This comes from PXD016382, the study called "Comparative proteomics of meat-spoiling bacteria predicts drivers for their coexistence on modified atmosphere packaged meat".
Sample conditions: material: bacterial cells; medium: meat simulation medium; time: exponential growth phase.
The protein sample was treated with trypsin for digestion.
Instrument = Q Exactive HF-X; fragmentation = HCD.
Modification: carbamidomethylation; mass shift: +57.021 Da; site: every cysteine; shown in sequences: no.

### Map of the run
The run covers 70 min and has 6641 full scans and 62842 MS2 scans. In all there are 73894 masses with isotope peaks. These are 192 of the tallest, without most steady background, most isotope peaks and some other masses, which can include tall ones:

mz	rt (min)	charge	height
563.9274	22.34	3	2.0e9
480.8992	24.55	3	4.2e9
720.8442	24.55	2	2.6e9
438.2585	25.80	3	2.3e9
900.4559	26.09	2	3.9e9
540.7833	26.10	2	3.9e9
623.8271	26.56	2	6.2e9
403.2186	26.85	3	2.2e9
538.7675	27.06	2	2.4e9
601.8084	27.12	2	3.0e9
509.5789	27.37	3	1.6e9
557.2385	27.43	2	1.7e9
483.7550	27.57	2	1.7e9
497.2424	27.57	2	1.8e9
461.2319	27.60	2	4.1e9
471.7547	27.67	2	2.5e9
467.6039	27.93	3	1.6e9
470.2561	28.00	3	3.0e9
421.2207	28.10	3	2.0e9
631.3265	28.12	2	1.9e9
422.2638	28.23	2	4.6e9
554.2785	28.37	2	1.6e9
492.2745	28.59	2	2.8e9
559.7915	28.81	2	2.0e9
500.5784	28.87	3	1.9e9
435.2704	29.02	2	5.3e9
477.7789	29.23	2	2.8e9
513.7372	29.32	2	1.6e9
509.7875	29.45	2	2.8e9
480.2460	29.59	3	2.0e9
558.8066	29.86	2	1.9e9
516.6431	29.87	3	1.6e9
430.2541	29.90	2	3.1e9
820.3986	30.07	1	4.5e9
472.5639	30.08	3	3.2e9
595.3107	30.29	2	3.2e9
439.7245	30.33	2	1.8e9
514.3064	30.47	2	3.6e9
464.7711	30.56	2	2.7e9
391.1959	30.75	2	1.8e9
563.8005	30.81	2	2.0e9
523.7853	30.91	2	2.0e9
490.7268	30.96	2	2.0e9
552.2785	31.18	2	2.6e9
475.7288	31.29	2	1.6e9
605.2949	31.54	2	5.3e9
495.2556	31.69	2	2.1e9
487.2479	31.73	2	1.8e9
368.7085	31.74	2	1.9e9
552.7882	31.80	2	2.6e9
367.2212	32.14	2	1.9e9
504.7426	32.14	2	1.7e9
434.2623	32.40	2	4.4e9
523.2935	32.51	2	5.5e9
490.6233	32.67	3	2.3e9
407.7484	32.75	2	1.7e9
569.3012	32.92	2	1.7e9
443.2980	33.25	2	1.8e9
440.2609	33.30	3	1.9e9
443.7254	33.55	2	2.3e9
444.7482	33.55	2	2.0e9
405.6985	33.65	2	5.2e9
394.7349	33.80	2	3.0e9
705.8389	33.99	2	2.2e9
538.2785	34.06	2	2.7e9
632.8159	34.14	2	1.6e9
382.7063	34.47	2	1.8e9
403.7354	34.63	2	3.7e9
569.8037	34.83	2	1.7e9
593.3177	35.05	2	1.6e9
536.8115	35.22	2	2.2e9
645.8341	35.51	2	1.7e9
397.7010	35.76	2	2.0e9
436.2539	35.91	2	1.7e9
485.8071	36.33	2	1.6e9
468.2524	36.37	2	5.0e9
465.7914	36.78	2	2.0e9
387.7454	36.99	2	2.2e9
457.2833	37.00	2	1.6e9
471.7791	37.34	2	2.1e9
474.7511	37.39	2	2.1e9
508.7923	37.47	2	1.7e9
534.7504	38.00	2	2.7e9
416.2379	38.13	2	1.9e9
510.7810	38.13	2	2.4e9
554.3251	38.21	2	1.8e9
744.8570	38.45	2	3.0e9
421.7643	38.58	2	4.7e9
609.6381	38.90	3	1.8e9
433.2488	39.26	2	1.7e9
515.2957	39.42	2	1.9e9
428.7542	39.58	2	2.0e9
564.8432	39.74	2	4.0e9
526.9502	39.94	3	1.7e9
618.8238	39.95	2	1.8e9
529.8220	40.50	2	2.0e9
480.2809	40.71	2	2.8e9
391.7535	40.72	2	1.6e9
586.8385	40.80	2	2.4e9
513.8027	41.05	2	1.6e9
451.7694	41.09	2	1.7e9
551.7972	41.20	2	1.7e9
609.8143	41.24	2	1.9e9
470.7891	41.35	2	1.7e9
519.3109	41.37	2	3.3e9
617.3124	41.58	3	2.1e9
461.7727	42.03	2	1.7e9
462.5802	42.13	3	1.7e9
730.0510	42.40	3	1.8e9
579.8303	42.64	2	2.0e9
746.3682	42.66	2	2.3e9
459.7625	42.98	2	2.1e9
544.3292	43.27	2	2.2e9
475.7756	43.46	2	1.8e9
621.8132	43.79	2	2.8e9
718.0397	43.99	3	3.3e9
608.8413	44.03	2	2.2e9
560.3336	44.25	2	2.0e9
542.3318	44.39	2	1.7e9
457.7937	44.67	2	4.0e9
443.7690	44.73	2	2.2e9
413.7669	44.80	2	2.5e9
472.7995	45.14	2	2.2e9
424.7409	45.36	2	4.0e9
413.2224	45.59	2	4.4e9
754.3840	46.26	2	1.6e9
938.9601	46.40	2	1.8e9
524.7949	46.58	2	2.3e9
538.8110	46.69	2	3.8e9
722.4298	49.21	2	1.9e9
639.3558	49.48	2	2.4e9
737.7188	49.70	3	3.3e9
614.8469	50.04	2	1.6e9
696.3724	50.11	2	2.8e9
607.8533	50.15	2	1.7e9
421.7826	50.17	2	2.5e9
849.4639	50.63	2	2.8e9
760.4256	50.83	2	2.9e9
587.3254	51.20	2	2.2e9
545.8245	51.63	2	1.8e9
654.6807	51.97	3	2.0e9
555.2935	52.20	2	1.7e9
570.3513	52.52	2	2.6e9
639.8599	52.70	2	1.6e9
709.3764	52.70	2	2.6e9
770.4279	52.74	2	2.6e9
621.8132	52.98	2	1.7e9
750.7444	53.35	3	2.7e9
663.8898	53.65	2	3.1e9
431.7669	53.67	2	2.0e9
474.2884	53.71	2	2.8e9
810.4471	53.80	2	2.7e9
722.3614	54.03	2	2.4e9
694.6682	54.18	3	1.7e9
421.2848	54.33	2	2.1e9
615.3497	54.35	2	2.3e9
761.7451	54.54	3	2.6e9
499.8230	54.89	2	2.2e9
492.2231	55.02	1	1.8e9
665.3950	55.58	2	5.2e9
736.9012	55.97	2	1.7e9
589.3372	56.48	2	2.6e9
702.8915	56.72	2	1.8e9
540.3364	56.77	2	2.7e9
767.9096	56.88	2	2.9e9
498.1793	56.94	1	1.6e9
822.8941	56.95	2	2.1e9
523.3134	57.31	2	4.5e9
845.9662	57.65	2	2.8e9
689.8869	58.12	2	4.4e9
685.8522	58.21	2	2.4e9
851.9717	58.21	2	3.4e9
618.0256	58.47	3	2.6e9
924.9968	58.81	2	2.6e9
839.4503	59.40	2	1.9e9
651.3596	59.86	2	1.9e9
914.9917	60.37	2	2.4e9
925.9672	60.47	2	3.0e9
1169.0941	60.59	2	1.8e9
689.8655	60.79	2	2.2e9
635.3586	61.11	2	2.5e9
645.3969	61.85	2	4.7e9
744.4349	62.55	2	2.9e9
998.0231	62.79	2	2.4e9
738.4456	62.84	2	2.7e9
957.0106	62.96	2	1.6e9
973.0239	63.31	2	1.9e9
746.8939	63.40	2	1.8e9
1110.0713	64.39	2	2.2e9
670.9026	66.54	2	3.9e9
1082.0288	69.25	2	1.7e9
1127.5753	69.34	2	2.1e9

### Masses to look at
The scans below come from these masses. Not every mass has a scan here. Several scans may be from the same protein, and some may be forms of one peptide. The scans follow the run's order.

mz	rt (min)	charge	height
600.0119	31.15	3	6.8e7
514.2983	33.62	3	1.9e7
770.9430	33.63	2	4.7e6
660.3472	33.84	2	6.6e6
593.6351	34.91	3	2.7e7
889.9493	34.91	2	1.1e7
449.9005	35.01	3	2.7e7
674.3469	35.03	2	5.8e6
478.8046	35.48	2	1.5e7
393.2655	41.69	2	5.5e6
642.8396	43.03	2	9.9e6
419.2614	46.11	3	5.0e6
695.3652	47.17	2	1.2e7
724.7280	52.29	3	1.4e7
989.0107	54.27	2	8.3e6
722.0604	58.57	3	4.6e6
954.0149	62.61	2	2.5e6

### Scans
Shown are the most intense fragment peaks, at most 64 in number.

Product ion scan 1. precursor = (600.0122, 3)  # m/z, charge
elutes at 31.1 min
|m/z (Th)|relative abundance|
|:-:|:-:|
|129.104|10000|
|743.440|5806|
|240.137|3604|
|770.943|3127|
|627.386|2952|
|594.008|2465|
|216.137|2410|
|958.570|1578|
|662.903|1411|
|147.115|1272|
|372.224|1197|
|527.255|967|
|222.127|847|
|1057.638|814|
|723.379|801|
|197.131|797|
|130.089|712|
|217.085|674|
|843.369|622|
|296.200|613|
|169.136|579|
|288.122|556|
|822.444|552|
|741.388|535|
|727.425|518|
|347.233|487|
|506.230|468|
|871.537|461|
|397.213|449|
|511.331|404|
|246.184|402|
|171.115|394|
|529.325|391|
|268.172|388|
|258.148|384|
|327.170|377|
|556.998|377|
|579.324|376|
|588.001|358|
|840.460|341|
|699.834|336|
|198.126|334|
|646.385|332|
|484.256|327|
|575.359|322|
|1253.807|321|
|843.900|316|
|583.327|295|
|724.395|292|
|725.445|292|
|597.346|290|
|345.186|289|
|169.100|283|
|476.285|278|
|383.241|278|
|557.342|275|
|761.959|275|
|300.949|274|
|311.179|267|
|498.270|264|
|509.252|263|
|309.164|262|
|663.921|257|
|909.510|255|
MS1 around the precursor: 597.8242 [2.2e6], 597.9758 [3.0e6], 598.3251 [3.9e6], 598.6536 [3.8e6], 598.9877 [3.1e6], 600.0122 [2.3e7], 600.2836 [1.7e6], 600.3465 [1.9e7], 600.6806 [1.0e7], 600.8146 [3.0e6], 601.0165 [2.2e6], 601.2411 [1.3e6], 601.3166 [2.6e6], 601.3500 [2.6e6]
Labelled peaks: 147.115 (y1) | 246.184 (y2) | 347.233 (y3) | 646.385 (y6) | 743.440 (y7) | 372.224 (y7²⁺) | 871.537 (y8) | 958.570 (y9) | 1057.638 (y10) | 529.325 (y10²⁺) | 627.386 (y12²⁺) | 662.903 (y13²⁺) | 727.425 (y14²⁺) | 770.943 (y15²⁺) | 556.998 (y16³⁺) | 258.148 (b2) | 741.388 (b7) | 840.460 (b8) | 129.104 (y1-H2O) | 130.089 (y1-NH3) | 557.342 (y5-H2O) | 240.137 (b2-H2O) | 327.170 (b3-H2O) | 527.255 (b5-H2O) | 723.379 (b7-H2O) | 822.444 (b8-H2O) | 594.008 (precursor-H2O³⁺) | 169.100 (internal AP) | 169.136 (internal PV-CO) | 171.115 (internal AV) | 197.131 (internal PV) | 198.126 (internal KS-H2O) | 216.137 (internal KS) | 217.085 (internal SE) | 268.172 (internal APV) | 288.122 (internal SEA) | 296.200 (internal PVV) | 397.213 (internal EAPV) | 511.331 (internal PVVSK)
Interpretation: EKSEAPVVSKPAVETVK
How sure: very high, 99%

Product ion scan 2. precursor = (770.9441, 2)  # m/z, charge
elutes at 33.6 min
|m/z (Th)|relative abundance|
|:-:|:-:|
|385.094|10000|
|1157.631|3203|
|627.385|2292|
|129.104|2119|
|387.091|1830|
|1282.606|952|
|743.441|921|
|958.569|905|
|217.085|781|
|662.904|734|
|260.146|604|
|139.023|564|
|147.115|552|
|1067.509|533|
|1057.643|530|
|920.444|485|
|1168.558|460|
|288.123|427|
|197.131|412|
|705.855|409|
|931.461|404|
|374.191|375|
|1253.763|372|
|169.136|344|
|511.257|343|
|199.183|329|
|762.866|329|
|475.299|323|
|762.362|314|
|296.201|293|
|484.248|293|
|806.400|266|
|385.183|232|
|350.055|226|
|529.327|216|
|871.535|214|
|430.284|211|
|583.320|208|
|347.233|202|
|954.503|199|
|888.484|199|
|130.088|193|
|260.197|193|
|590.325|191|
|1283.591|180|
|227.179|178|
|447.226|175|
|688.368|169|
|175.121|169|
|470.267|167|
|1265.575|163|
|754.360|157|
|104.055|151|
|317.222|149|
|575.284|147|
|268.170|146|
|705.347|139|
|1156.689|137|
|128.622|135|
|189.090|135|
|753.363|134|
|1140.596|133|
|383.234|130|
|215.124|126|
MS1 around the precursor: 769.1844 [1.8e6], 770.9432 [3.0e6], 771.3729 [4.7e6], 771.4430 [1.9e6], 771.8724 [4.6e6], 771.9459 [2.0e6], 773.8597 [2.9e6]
Relative to scan 1, this peptide measures about 257.14 Da lighter. Recurring here: that scan's y3, y7, y8, y9, y10, y10²⁺, y12²⁺ and y13²⁺. Shifted by that mass: that scan's b7 to 484.248 (b5 here), b8 to 583.320 (b6 here).
Labelled peaks: 147.115 (y1) | 347.233 (y3) | 743.441 (y7) | 871.535 (y8) | 958.569 (y9) | 1057.643 (y10) | 529.327 (y10²⁺) | 1253.763 (y12) | 627.385 (y12²⁺) | 662.904 (y13²⁺) | 217.085 (b2) | 288.123 (b3) | 484.248 (b5) | 583.320 (b6) | 129.104 (y1-H2O) | 130.088 (y1-NH3) | 189.090 (a2) | 268.170 (internal APV) | 296.201 (internal PVV) | 383.234 (internal PVVS)
Interpretation: SEAPVVSKPAVETVK
How sure: very high, 99%
Likely co-fragmented peptide: MKNTFNTDDTNLK (2+, m/z 771.38): 260.146 (b2) | 374.191 (b3) | 590.325 (y5) | 705.347 (y6) | 806.400 (y7) | 920.444 (y8) | 1067.509 (y9) | 1168.558 (y10) | 1282.606 (y11)

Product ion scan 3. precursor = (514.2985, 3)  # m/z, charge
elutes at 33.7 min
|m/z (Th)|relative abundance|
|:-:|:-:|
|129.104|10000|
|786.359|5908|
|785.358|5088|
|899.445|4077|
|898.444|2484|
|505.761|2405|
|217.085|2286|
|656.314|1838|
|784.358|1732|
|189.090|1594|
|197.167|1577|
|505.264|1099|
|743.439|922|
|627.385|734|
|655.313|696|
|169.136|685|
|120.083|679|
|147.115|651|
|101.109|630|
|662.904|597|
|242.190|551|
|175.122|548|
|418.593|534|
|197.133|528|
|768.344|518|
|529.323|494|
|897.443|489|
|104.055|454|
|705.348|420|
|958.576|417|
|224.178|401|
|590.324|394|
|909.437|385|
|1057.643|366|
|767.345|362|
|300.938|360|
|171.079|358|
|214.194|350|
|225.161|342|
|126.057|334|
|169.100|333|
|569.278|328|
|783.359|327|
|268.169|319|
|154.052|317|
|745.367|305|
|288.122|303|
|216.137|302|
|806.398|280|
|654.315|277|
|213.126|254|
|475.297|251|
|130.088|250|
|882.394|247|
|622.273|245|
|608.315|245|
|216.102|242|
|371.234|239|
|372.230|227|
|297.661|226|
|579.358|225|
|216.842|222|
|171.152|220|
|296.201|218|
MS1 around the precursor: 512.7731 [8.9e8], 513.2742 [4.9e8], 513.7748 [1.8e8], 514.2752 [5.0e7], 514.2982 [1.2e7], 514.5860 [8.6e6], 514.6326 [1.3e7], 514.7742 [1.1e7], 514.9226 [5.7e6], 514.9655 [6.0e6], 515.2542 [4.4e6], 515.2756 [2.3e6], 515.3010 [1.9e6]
The same neutral mass as scan 2, at another charge and at about the same time. Shared peaks include that scan's b3, y1, y7, y9, y10, y10²⁺, y12²⁺ and y13²⁺.
Labelled peaks: 147.115 (y1) | 743.439 (y7) | 958.576 (y9) | 1057.643 (y10) | 529.323 (y10²⁺) | 627.385 (y12²⁺) | 418.593 (y12³⁺) | 662.904 (y13²⁺) | 217.085 (b2) | 288.122 (b3) | 129.104 (y1-H2O) | 130.088 (y1-NH3) | 189.090 (a2) | 101.109 (immonium K)
Interpretation: SEAPVVSKPAVETVK
How sure: high, 90%

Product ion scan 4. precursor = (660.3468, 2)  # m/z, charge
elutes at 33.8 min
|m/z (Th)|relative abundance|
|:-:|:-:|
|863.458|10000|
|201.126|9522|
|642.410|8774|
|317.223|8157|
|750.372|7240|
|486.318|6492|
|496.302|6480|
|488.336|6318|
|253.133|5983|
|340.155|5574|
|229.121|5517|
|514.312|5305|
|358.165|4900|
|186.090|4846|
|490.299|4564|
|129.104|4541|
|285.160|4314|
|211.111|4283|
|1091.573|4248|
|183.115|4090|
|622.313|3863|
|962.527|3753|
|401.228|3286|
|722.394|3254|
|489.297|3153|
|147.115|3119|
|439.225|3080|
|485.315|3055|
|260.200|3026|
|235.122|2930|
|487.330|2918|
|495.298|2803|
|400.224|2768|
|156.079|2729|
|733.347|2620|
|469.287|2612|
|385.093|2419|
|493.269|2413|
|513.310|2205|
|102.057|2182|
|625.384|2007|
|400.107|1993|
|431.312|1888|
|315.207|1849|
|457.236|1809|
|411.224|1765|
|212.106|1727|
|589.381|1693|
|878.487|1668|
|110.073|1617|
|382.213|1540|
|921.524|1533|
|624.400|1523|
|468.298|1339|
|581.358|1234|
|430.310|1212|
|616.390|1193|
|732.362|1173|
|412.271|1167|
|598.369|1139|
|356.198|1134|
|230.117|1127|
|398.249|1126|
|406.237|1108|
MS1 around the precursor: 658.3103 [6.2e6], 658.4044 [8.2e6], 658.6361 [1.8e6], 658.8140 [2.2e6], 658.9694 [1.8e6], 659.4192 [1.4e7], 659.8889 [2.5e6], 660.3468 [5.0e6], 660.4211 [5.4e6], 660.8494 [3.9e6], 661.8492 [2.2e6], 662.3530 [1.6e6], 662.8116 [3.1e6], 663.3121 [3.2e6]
Labelled peaks: 147.115 (y1) | 406.237 (y4) | 493.269 (y5) | 622.313 (y6) | 750.372 (y7) | 863.458 (y8) | 962.527 (y9) | 1091.573 (y10) | 229.121 (b2) | 358.165 (b3) | 457.236 (b4) | 129.104 (y1-H2O) | 732.362 (y7-H2O) | 733.347 (y7-NH3) | 211.111 (b2-H2O) | 340.155 (b3-H2O) | 439.225 (b4-H2O) | 102.057 (a1) | 201.126 (a2)
Interpretation: EVEVIQESSTAK
How sure: very high, 99%

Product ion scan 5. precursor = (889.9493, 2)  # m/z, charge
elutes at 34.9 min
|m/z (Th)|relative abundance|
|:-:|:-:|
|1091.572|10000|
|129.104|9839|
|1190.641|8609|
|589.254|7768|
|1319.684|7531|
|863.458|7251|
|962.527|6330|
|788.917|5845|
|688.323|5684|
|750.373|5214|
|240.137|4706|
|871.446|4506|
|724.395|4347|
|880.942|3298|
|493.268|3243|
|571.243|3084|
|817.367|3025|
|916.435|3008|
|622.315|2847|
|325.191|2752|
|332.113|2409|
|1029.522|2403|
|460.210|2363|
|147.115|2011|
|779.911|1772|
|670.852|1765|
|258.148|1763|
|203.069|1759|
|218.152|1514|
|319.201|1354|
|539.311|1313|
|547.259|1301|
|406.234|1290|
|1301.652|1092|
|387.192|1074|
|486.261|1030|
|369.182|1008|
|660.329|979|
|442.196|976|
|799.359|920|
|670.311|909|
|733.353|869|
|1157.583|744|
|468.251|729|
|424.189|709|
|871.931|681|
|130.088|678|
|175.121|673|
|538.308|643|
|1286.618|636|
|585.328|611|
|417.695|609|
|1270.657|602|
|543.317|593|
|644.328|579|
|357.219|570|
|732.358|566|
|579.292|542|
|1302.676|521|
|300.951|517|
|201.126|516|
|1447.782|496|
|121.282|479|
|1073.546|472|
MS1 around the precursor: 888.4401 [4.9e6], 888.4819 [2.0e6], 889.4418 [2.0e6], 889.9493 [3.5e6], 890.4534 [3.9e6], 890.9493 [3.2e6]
Relative to scan 4, this peptide measures about 459.20 Da heavier. Recurring here: scan 4's y1, y4, y5, y6, y7, y8, y9 and y10. Moved by the same mass: that scan's b2 to 688.323 (b6 here), b3 to 817.367 (b7 here), b4 to 916.435 (b8 here).
Labelled peaks: 147.115 (y1) | 218.152 (y2) | 319.201 (y3) | 406.234 (y4) | 493.268 (y5) | 622.315 (y6) | 750.373 (y7) | 863.458 (y8) | 962.527 (y9) | 1091.572 (y10) | 1190.641 (y11) | 1319.684 (y12) | 1447.782 (y13) | 724.395 (y13²⁺) | 788.917 (y14²⁺) | 203.069 (b2) | 332.113 (b3) | 460.210 (b4) | 589.254 (b5) | 688.323 (b6) | 817.367 (b7) | 916.435 (b8) | 1029.522 (b9) | 1157.583 (b10) | 579.292 (b10²⁺) | 1286.618 (b11) | 129.104 (y1-H2O) | 130.088 (y1-NH3) | 201.126 (y2-NH3) | 732.358 (y7-H2O) | 779.911 (y14-H2O²⁺) | 442.196 (b4-H2O) | 571.243 (b5-H2O) | 670.311 (b6-H2O) | 799.359 (b7-H2O) | 660.329 (a6) | 880.942 (precursor-H2O²⁺) | 240.137 (internal EK-H2O) | 258.148 (internal EK) | 357.219 (internal KEV) | 369.182 (internal EKE-H2O) | 387.192 (internal EKE) | 486.261 (internal EKEV)
Interpretation: SDEKEVEVIQESSTAK
How sure: very high, 99%

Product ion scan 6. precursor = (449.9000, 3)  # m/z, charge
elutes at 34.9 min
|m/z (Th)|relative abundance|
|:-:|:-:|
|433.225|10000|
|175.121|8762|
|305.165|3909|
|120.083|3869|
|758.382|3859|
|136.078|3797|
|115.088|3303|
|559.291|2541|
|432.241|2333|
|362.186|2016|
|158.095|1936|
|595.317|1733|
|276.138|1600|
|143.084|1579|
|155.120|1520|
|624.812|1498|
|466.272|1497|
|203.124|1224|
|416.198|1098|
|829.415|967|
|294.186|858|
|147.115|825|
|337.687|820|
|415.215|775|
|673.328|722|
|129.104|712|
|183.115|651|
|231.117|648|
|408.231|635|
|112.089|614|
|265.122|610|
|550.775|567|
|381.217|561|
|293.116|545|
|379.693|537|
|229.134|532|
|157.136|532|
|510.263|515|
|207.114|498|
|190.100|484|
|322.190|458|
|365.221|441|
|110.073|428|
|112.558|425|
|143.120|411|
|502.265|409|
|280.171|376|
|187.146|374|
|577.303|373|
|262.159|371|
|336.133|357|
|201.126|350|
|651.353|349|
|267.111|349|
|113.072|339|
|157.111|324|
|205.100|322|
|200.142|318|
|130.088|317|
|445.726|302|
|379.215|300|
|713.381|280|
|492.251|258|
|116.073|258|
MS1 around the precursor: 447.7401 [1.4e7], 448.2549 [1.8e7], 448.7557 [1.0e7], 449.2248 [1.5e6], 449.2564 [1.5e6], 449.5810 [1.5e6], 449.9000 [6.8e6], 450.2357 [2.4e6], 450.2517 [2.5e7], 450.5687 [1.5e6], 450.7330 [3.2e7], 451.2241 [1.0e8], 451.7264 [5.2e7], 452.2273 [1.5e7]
Labelled peaks: 175.121 (y1) | 280.171 (y4²⁺) | 337.687 (y5²⁺) | 445.726 (y7²⁺) | 502.265 (y8²⁺) | 624.812 (y10²⁺) | 231.117 (b2) | 559.291 (b5) | 157.111 (y1-H2O) | 158.095 (y1-NH3) | 550.775 (y9-NH3²⁺) | 203.124 (a2) | 112.089 (immonium R-NH3)
Interpretation: VMNLTDDRVER
How sure: very high, 99%

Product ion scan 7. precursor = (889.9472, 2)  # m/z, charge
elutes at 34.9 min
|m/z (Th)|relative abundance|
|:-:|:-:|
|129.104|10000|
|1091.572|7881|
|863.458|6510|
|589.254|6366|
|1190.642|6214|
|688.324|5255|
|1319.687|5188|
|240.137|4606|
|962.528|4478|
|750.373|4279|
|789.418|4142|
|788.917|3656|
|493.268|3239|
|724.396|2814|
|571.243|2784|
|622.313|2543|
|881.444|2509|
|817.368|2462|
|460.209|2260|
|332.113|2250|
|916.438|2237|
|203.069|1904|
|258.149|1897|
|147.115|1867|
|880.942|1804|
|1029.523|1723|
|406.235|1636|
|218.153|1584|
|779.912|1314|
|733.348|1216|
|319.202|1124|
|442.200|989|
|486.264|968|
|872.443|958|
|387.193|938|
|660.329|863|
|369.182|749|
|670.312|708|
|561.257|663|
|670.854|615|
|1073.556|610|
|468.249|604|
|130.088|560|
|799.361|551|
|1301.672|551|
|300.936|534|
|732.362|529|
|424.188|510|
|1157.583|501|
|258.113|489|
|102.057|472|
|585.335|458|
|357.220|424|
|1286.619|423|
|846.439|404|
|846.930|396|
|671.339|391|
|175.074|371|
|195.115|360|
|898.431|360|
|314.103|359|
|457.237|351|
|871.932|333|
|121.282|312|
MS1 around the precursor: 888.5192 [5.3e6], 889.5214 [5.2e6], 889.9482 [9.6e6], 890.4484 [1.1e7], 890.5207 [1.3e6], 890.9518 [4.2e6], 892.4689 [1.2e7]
The same precursor as scan 5 and at about the same time. The peaks in common include that scan's y7, y8, y9, y10, y11, y12, y13²⁺ and y14²⁺.
Labelled peaks: 147.115 (y1) | 218.153 (y2) | 319.202 (y3) | 406.235 (y4) | 493.268 (y5) | 622.313 (y6) | 750.373 (y7) | 863.458 (y8) | 962.528 (y9) | 1091.572 (y10) | 1190.642 (y11) | 1319.687 (y12) | 724.396 (y13²⁺) | 788.917 (y14²⁺) | 846.439 (y15²⁺) | 203.069 (b2) | 332.113 (b3) | 460.209 (b4) | 589.254 (b5) | 688.324 (b6) | 817.368 (b7) | 916.438 (b8) | 1029.523 (b9) | 1157.583 (b10) | 1286.619 (b11) | 129.104 (y1-H2O) | 130.088 (y1-NH3) | 732.362 (y7-H2O) | 733.348 (y7-NH3) | 1073.556 (y10-H2O) | 1301.672 (y12-H2O) | 779.912 (y14-H2O²⁺) | 314.103 (b3-H2O) | 442.200 (b4-H2O) | 571.243 (b5-H2O) | 670.312 (b6-H2O) | 799.361 (b7-H2O) | 898.431 (b8-H2O) | 175.074 (a2) | 561.257 (a5) | 660.329 (a6) | 880.942 (precursor-H2O²⁺) | 240.137 (internal EK-H2O) | 258.113 (internal QE) | 258.149 (internal EK) | 357.220 (internal KEV) | 369.182 (internal EKE-H2O) | 387.193 (internal EKE) | 457.237 (internal EVEV) | 486.264 (internal EKEV) | 102.057 (immonium E) | 789.418 (y14²⁺ iso1) | 881.444 (precursor-H2O²⁺ iso1)
Interpretation: SDEKEVEVIQESSTAK
How sure: very high, 99%

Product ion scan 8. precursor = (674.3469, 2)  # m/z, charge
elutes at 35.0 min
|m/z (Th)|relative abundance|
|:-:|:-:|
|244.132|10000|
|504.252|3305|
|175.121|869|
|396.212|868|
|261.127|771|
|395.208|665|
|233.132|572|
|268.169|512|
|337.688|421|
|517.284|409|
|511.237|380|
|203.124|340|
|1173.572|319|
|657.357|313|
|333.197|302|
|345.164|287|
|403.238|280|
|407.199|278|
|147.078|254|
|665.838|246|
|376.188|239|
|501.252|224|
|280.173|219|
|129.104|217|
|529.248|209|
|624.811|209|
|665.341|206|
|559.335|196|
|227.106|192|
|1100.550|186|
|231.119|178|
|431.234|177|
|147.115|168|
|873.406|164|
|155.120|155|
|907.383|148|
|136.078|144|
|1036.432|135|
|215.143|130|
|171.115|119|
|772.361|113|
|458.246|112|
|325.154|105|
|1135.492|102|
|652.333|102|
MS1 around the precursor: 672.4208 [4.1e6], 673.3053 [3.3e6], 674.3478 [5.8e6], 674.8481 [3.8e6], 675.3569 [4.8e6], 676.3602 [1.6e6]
Same neutral mass as scan 6, at another charge and at about the same time. Recurring here: that scan's b2, y1, y5²⁺ and y10²⁺.
Labelled peaks: 175.121 (y1) | 403.238 (y3) | 559.335 (y4) | 337.688 (y5²⁺) | 624.811 (y10²⁺) | 231.119 (b2) | 345.164 (b3) | 458.246 (b4) | 1173.572 (b10) | 1100.550 (y9-NH3) | 203.124 (a2) | 665.341 (precursor-H2O²⁺) | 665.838 (precursor-NH3²⁺)
Interpretation: VMNLTDDRVER
How sure: very high, 99%

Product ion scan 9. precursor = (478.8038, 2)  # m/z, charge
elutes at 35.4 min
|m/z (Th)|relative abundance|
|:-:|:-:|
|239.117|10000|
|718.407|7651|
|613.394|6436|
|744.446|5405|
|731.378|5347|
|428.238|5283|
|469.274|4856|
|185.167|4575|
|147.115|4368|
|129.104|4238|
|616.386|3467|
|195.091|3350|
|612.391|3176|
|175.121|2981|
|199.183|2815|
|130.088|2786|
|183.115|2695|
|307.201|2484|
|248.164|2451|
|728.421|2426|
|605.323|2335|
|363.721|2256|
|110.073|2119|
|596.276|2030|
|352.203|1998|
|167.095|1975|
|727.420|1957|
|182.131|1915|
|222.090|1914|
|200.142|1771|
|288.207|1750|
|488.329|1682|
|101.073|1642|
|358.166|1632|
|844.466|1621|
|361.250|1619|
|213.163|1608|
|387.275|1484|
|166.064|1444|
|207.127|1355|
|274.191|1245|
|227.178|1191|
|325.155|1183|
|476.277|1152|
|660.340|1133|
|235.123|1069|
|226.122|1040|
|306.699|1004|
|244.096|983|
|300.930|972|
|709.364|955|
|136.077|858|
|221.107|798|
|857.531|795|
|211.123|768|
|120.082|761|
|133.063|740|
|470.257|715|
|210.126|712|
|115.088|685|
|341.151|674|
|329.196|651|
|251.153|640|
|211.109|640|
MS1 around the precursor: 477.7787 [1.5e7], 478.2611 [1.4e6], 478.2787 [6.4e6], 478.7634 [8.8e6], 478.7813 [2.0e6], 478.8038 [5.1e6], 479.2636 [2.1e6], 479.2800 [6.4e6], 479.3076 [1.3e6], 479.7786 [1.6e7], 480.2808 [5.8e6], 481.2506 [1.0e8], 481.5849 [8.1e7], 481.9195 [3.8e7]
Labelled peaks: 175.121 (y1) | 274.191 (y2) | 387.275 (y3) | 488.329 (y4) | 616.386 (y5) | 744.446 (y6) | 857.531 (y7) | 213.163 (b2) | 727.420 (y6-NH3) | 363.721 (y6-H2O²⁺) | 185.167 (a2) | 101.073 (immonium Q)
Interpretation: VLQQTIVR
How sure: very high, 99%

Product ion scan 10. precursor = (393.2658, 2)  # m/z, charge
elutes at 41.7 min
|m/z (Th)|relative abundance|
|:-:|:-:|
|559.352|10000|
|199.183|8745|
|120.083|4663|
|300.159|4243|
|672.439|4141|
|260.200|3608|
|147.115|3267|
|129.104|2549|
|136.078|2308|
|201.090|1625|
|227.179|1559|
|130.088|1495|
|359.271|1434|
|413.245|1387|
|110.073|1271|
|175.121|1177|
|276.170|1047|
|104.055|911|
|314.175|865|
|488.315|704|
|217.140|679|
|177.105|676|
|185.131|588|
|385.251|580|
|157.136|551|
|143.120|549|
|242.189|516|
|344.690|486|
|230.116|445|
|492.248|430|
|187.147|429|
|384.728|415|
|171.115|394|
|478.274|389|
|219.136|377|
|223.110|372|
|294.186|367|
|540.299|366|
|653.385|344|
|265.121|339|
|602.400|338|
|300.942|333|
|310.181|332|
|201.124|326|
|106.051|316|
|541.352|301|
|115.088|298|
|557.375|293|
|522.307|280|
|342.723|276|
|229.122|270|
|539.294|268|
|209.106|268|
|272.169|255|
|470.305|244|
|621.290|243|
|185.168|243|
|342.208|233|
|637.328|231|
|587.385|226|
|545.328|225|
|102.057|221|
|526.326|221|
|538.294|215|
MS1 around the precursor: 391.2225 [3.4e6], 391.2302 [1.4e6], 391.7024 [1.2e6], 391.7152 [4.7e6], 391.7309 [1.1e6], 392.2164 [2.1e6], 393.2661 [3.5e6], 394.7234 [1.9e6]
Labelled peaks: 147.115 (y1) | 260.200 (y2) | 359.271 (y3) | 488.315 (y4) | 559.352 (y5) | 672.439 (y6) | 227.179 (b2) | 526.326 (b5) | 129.104 (y1-H2O) | 130.088 (y1-NH3) | 242.189 (y2-H2O) | 470.305 (y4-H2O) | 199.183 (a2) | 157.136 (internal IA-CO) | 185.131 (internal IA) | 201.090 (internal AE) | 229.122 (internal EV) | 300.159 (internal AEV) | 314.175 (internal IAE) | 342.208 (internal EVL) | 413.245 (internal IAEV) | 102.057 (immonium E)
Interpretation: IIAEVLK
How sure: very high, 99%

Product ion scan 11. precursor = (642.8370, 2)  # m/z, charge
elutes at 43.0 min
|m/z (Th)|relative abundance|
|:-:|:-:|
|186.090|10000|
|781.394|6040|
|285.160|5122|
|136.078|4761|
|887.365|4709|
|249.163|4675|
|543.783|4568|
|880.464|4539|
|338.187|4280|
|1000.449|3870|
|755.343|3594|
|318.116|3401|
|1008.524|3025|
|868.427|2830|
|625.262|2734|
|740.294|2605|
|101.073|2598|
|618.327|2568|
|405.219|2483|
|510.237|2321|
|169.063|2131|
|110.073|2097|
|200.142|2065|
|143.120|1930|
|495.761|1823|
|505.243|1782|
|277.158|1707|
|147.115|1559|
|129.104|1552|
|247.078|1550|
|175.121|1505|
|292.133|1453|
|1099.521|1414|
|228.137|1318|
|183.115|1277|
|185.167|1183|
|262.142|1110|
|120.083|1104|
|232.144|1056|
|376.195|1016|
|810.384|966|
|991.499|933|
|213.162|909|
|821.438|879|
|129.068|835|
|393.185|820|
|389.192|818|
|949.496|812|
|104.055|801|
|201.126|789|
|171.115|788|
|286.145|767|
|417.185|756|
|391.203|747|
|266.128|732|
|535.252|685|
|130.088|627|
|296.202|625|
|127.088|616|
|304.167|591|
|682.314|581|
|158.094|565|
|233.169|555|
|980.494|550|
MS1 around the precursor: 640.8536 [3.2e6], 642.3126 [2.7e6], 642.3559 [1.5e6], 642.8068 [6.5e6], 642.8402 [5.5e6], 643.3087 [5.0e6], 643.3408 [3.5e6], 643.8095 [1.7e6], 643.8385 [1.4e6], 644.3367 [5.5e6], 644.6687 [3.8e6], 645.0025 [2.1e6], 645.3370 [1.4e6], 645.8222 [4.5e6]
Labelled peaks: 175.121 (y1) | 376.195 (y3) | 505.243 (y4) | 618.327 (y5) | 781.394 (y6) | 391.203 (y6²⁺) | 880.464 (y7) | 1008.524 (y8) | 277.158 (b2) | 405.219 (b3) | 158.094 (y1-NH3) | 991.499 (y8-NH3) | 495.761 (y8-H2O²⁺) | 249.163 (a2) | 101.073 (immonium Q) | 136.078 (immonium Y)
Interpretation: LYQVYLENSR
How sure: high, 90%
Likely co-fragmented peptide: MDAVLGYSTDGR (2+, m/z 642.81): 232.144 (y2) | 247.078 (b2) | 318.116 (b3) | 417.185 (b4) | 535.252 (y5) | 755.343 (y7) | 868.427 (y8)

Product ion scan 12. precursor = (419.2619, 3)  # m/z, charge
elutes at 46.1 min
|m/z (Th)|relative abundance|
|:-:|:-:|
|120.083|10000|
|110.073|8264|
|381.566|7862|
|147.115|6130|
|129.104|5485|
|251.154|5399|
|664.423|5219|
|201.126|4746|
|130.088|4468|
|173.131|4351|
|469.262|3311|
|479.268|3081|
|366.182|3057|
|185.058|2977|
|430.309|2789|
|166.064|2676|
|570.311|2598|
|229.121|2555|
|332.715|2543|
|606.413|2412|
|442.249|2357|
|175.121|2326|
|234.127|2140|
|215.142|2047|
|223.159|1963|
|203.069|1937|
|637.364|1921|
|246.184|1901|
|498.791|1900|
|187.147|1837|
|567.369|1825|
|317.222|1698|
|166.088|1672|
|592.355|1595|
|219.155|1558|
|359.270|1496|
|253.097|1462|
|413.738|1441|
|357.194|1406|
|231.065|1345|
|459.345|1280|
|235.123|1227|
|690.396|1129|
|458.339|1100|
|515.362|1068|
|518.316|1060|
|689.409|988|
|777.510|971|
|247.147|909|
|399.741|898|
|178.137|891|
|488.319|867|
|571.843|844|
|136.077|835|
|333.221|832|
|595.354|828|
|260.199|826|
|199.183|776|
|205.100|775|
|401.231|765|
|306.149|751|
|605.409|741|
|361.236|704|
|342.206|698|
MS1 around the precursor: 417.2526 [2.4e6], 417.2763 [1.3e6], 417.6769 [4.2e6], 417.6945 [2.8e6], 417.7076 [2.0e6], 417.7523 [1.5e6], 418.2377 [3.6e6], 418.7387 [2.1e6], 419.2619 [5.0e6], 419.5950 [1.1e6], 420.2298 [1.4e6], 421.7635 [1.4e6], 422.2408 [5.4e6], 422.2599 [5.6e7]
Labelled peaks: nothing assigned
Interpretation: not identified

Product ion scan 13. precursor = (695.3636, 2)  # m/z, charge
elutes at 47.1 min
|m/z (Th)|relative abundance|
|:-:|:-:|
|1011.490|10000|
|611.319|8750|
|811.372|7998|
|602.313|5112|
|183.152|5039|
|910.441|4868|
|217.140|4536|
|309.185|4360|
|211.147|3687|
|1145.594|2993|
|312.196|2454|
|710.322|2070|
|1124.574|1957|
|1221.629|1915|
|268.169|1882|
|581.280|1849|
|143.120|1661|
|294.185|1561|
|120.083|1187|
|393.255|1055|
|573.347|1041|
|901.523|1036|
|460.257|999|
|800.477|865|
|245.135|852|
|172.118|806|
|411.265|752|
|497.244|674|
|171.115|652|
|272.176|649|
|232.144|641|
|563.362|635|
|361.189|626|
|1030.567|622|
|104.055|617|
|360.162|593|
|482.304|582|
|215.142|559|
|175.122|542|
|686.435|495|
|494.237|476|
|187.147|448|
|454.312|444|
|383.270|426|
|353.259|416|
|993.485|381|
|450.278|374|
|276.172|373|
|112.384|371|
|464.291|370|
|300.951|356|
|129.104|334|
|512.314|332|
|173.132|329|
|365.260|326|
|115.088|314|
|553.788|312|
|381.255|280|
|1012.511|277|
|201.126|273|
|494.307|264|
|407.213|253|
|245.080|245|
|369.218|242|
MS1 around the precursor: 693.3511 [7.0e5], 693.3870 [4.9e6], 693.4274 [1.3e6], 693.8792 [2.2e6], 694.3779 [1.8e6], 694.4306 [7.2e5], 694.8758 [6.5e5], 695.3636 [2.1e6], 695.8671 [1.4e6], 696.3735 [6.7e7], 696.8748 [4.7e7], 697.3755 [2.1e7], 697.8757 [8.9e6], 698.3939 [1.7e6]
Labelled peaks: 175.122 (y1) | 232.144 (y2) | 361.189 (y3) | 460.257 (y4) | 573.347 (y5) | 686.435 (y6) | 800.477 (y7) | 901.523 (y8) | 1030.567 (y9) | 1145.594 (y10) | 245.135 (b2) | 360.162 (b3) | 1012.511 (b9-NH3) | 217.140 (a2) | 104.055 (immonium M)
Interpretation: MIDETNLIVEGR
How sure: very high, 99%

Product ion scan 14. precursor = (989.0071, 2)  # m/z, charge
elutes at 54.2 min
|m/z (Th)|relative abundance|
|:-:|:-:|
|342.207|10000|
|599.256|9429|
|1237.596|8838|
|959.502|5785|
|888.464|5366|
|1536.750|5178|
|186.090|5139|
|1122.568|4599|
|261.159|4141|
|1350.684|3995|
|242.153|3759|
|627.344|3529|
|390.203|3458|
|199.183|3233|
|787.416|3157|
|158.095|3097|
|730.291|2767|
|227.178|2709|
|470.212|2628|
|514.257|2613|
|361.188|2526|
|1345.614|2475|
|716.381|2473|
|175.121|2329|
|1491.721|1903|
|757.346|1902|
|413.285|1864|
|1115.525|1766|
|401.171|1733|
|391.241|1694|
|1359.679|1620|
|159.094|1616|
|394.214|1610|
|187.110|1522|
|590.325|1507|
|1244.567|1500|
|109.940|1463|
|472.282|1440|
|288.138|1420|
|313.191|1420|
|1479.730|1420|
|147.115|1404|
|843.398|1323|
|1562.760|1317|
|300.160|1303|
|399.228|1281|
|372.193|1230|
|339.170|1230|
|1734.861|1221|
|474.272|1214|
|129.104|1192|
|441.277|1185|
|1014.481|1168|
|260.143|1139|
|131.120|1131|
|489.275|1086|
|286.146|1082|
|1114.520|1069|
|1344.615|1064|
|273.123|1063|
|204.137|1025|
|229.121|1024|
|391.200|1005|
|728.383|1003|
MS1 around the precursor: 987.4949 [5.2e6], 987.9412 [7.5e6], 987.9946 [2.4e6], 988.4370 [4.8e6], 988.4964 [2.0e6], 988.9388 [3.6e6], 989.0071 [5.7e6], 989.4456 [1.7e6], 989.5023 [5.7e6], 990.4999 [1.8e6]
Labelled peaks: 175.121 (y1) | 361.188 (y3) | 474.272 (y4) | 716.381 (y6) | 787.416 (y7) | 888.464 (y8) | 959.502 (y9) | 1122.568 (y10) | 1237.596 (y11) | 1350.684 (y12) | 1479.730 (y13) | 1536.750 (y14) | 227.178 (b2) | 342.207 (b3) | 441.277 (b4) | 627.344 (b6) | 158.095 (y1-NH3) | 199.183 (a2) | 186.090 (internal AN) | 229.121 (internal LD) | 242.153 (internal QL) | 286.146 (internal VGE) | 300.160 (internal GEI) | 399.228 (internal VGEI) | 401.171 (internal DVGE)
Interpretation: LLDVGEIDYATANQLGER
How sure: high, 90%

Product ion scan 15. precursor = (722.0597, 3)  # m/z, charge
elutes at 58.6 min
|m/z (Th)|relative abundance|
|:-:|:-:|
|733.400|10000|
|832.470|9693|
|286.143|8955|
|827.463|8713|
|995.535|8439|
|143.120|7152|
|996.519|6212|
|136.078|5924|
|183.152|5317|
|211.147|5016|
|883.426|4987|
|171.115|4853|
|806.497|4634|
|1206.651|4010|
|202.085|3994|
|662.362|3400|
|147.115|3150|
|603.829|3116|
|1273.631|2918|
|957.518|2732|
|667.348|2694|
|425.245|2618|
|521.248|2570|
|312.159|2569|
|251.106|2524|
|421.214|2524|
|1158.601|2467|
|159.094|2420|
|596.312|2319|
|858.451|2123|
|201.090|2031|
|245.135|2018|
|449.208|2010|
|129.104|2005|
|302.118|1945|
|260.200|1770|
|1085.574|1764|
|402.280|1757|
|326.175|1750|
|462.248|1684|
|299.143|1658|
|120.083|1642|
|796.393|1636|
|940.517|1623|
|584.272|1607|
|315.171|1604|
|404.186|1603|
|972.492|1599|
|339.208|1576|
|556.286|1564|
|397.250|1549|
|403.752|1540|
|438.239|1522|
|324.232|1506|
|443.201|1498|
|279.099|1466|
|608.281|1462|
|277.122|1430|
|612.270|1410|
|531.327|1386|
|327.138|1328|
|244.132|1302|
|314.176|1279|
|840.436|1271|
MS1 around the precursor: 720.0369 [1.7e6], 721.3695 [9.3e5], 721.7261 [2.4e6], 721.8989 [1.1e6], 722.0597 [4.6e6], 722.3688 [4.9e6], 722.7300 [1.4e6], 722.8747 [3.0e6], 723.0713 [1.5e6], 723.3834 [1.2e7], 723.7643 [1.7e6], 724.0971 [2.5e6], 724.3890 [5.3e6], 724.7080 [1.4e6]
Labelled peaks: 147.115 (y1) | 438.239 (y3) | 596.312 (y5) | 667.348 (y6) | 796.393 (y7) | 883.426 (y8) | 996.519 (y9) | 1206.651 (y11) | 603.829 (y11²⁺) | 858.451 (b7) | 957.518 (b8) | 129.104 (y1-H2O) | 421.214 (y3-NH3) | 840.436 (b7-H2O) | 324.232 (internal PIL) | 136.078 (immonium Y)
Interpretation: EKNELMLVPILSEASAYQK picked at isotope +1
How sure: very high, 99%

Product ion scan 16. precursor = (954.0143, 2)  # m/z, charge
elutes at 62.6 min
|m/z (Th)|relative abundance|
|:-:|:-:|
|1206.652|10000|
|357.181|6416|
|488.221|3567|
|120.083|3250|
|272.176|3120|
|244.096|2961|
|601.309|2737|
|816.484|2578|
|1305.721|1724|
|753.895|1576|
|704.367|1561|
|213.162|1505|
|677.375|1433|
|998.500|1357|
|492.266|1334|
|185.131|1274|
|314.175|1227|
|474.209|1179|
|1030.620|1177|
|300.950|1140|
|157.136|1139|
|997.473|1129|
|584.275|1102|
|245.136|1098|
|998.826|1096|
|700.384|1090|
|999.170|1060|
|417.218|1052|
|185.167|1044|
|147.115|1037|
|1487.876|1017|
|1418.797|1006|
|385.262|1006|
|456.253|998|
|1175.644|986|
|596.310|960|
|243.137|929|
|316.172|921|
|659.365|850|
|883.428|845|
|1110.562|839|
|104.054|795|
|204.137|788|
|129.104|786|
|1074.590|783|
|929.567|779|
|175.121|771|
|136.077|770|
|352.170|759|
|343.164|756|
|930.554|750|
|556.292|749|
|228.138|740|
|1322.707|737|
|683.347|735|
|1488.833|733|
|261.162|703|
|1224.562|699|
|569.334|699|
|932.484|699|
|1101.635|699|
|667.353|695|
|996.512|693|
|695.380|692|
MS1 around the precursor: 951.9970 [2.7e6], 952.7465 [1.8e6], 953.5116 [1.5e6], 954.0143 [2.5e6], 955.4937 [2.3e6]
Labelled peaks: 147.115 (y1) | 596.310 (y5) | 667.353 (y6) | 883.428 (y8) | 996.512 (y9) | 1206.652 (y11) | 1305.721 (y12) | 1418.797 (y13) | 244.096 (b2) | 357.181 (b3) | 488.221 (b4) | 601.309 (b5) | 700.384 (b6) | 129.104 (y1-H2O) | 683.347 (b6-NH3) | 185.167 (internal LV-CO) | 213.162 (internal LV) | 243.137 (internal EL) | 245.136 (internal LM) | 104.054 (immonium M) | 136.077 (immonium Y)
Interpretation: NELMLVPILSEASAYQK picked at isotope +1
How sure: very high, 99%

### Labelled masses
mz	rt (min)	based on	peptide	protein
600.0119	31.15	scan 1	EKSEAPVVSKPAVETVK	YutD family protein (A0AAW9JXW3)
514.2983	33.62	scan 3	SEAPVVSKPAVETVK	YutD family protein (A0AAW9JXW3)
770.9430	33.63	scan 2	SEAPVVSKPAVETVK	YutD family protein (A0AAW9JXW3)
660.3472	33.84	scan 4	EVEVIQESSTAK	YutD family protein (A0AAW9JXW3)
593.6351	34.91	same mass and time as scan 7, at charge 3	SDEKEVEVIQESSTAK	YutD family protein (A0AAW9JXW3)
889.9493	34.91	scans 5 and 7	SDEKEVEVIQESSTAK	YutD family protein (A0AAW9JXW3)
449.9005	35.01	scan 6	VMNLTDDRVER	Phosphomannomutase/phosphoglucomutase (A0AAW9K5Q0)
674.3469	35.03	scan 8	VMNLTDDRVER	Phosphomannomutase/phosphoglucomutase (A0AAW9K5Q0)
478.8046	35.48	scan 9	VLQQTIVR	Na+/H+ antiporter (A0AAW9K1A9)
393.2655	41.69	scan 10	IIAEVLK	Na+/H+ antiporter (A0AAW9K1A9)
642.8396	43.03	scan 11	LYQVYLENSR	Na+/H+ antiporter (A0AAW9K1A9)
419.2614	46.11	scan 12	not assigned	-
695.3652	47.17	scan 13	MIDETNLIVEGR	YutD family protein (A0AAW9JXW3)
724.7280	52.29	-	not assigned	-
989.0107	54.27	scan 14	LLDVGEIDYATANQLGER	Na+/H+ antiporter (A0AAW9K1A9)
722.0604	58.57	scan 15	EKNELMLVPILSEASAYQK picked at isotope +1	Na+/H+ antiporter (A0AAW9K1A9)
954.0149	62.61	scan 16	NELMLVPILSEASAYQK picked at isotope +1	Na+/H+ antiporter (A0AAW9K1A9)

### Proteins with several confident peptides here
- Scans 1, 2, 3, 4, 5, 7 and 13: 5 peptides of YutD family protein (RAK27_00070, A0AAW9JXW3). These scans cover residues 2-17, 43-54 and 207-223 of its 245 residues.
- Scans 9, 10, 11, 14, 15 and 16: 6 peptides of Na+/H+ antiporter (RAK27_06485, A0AAW9K1A9). These scans cover residues 432-458, 497-503, 529-538 and 662-679 of its 691 residues.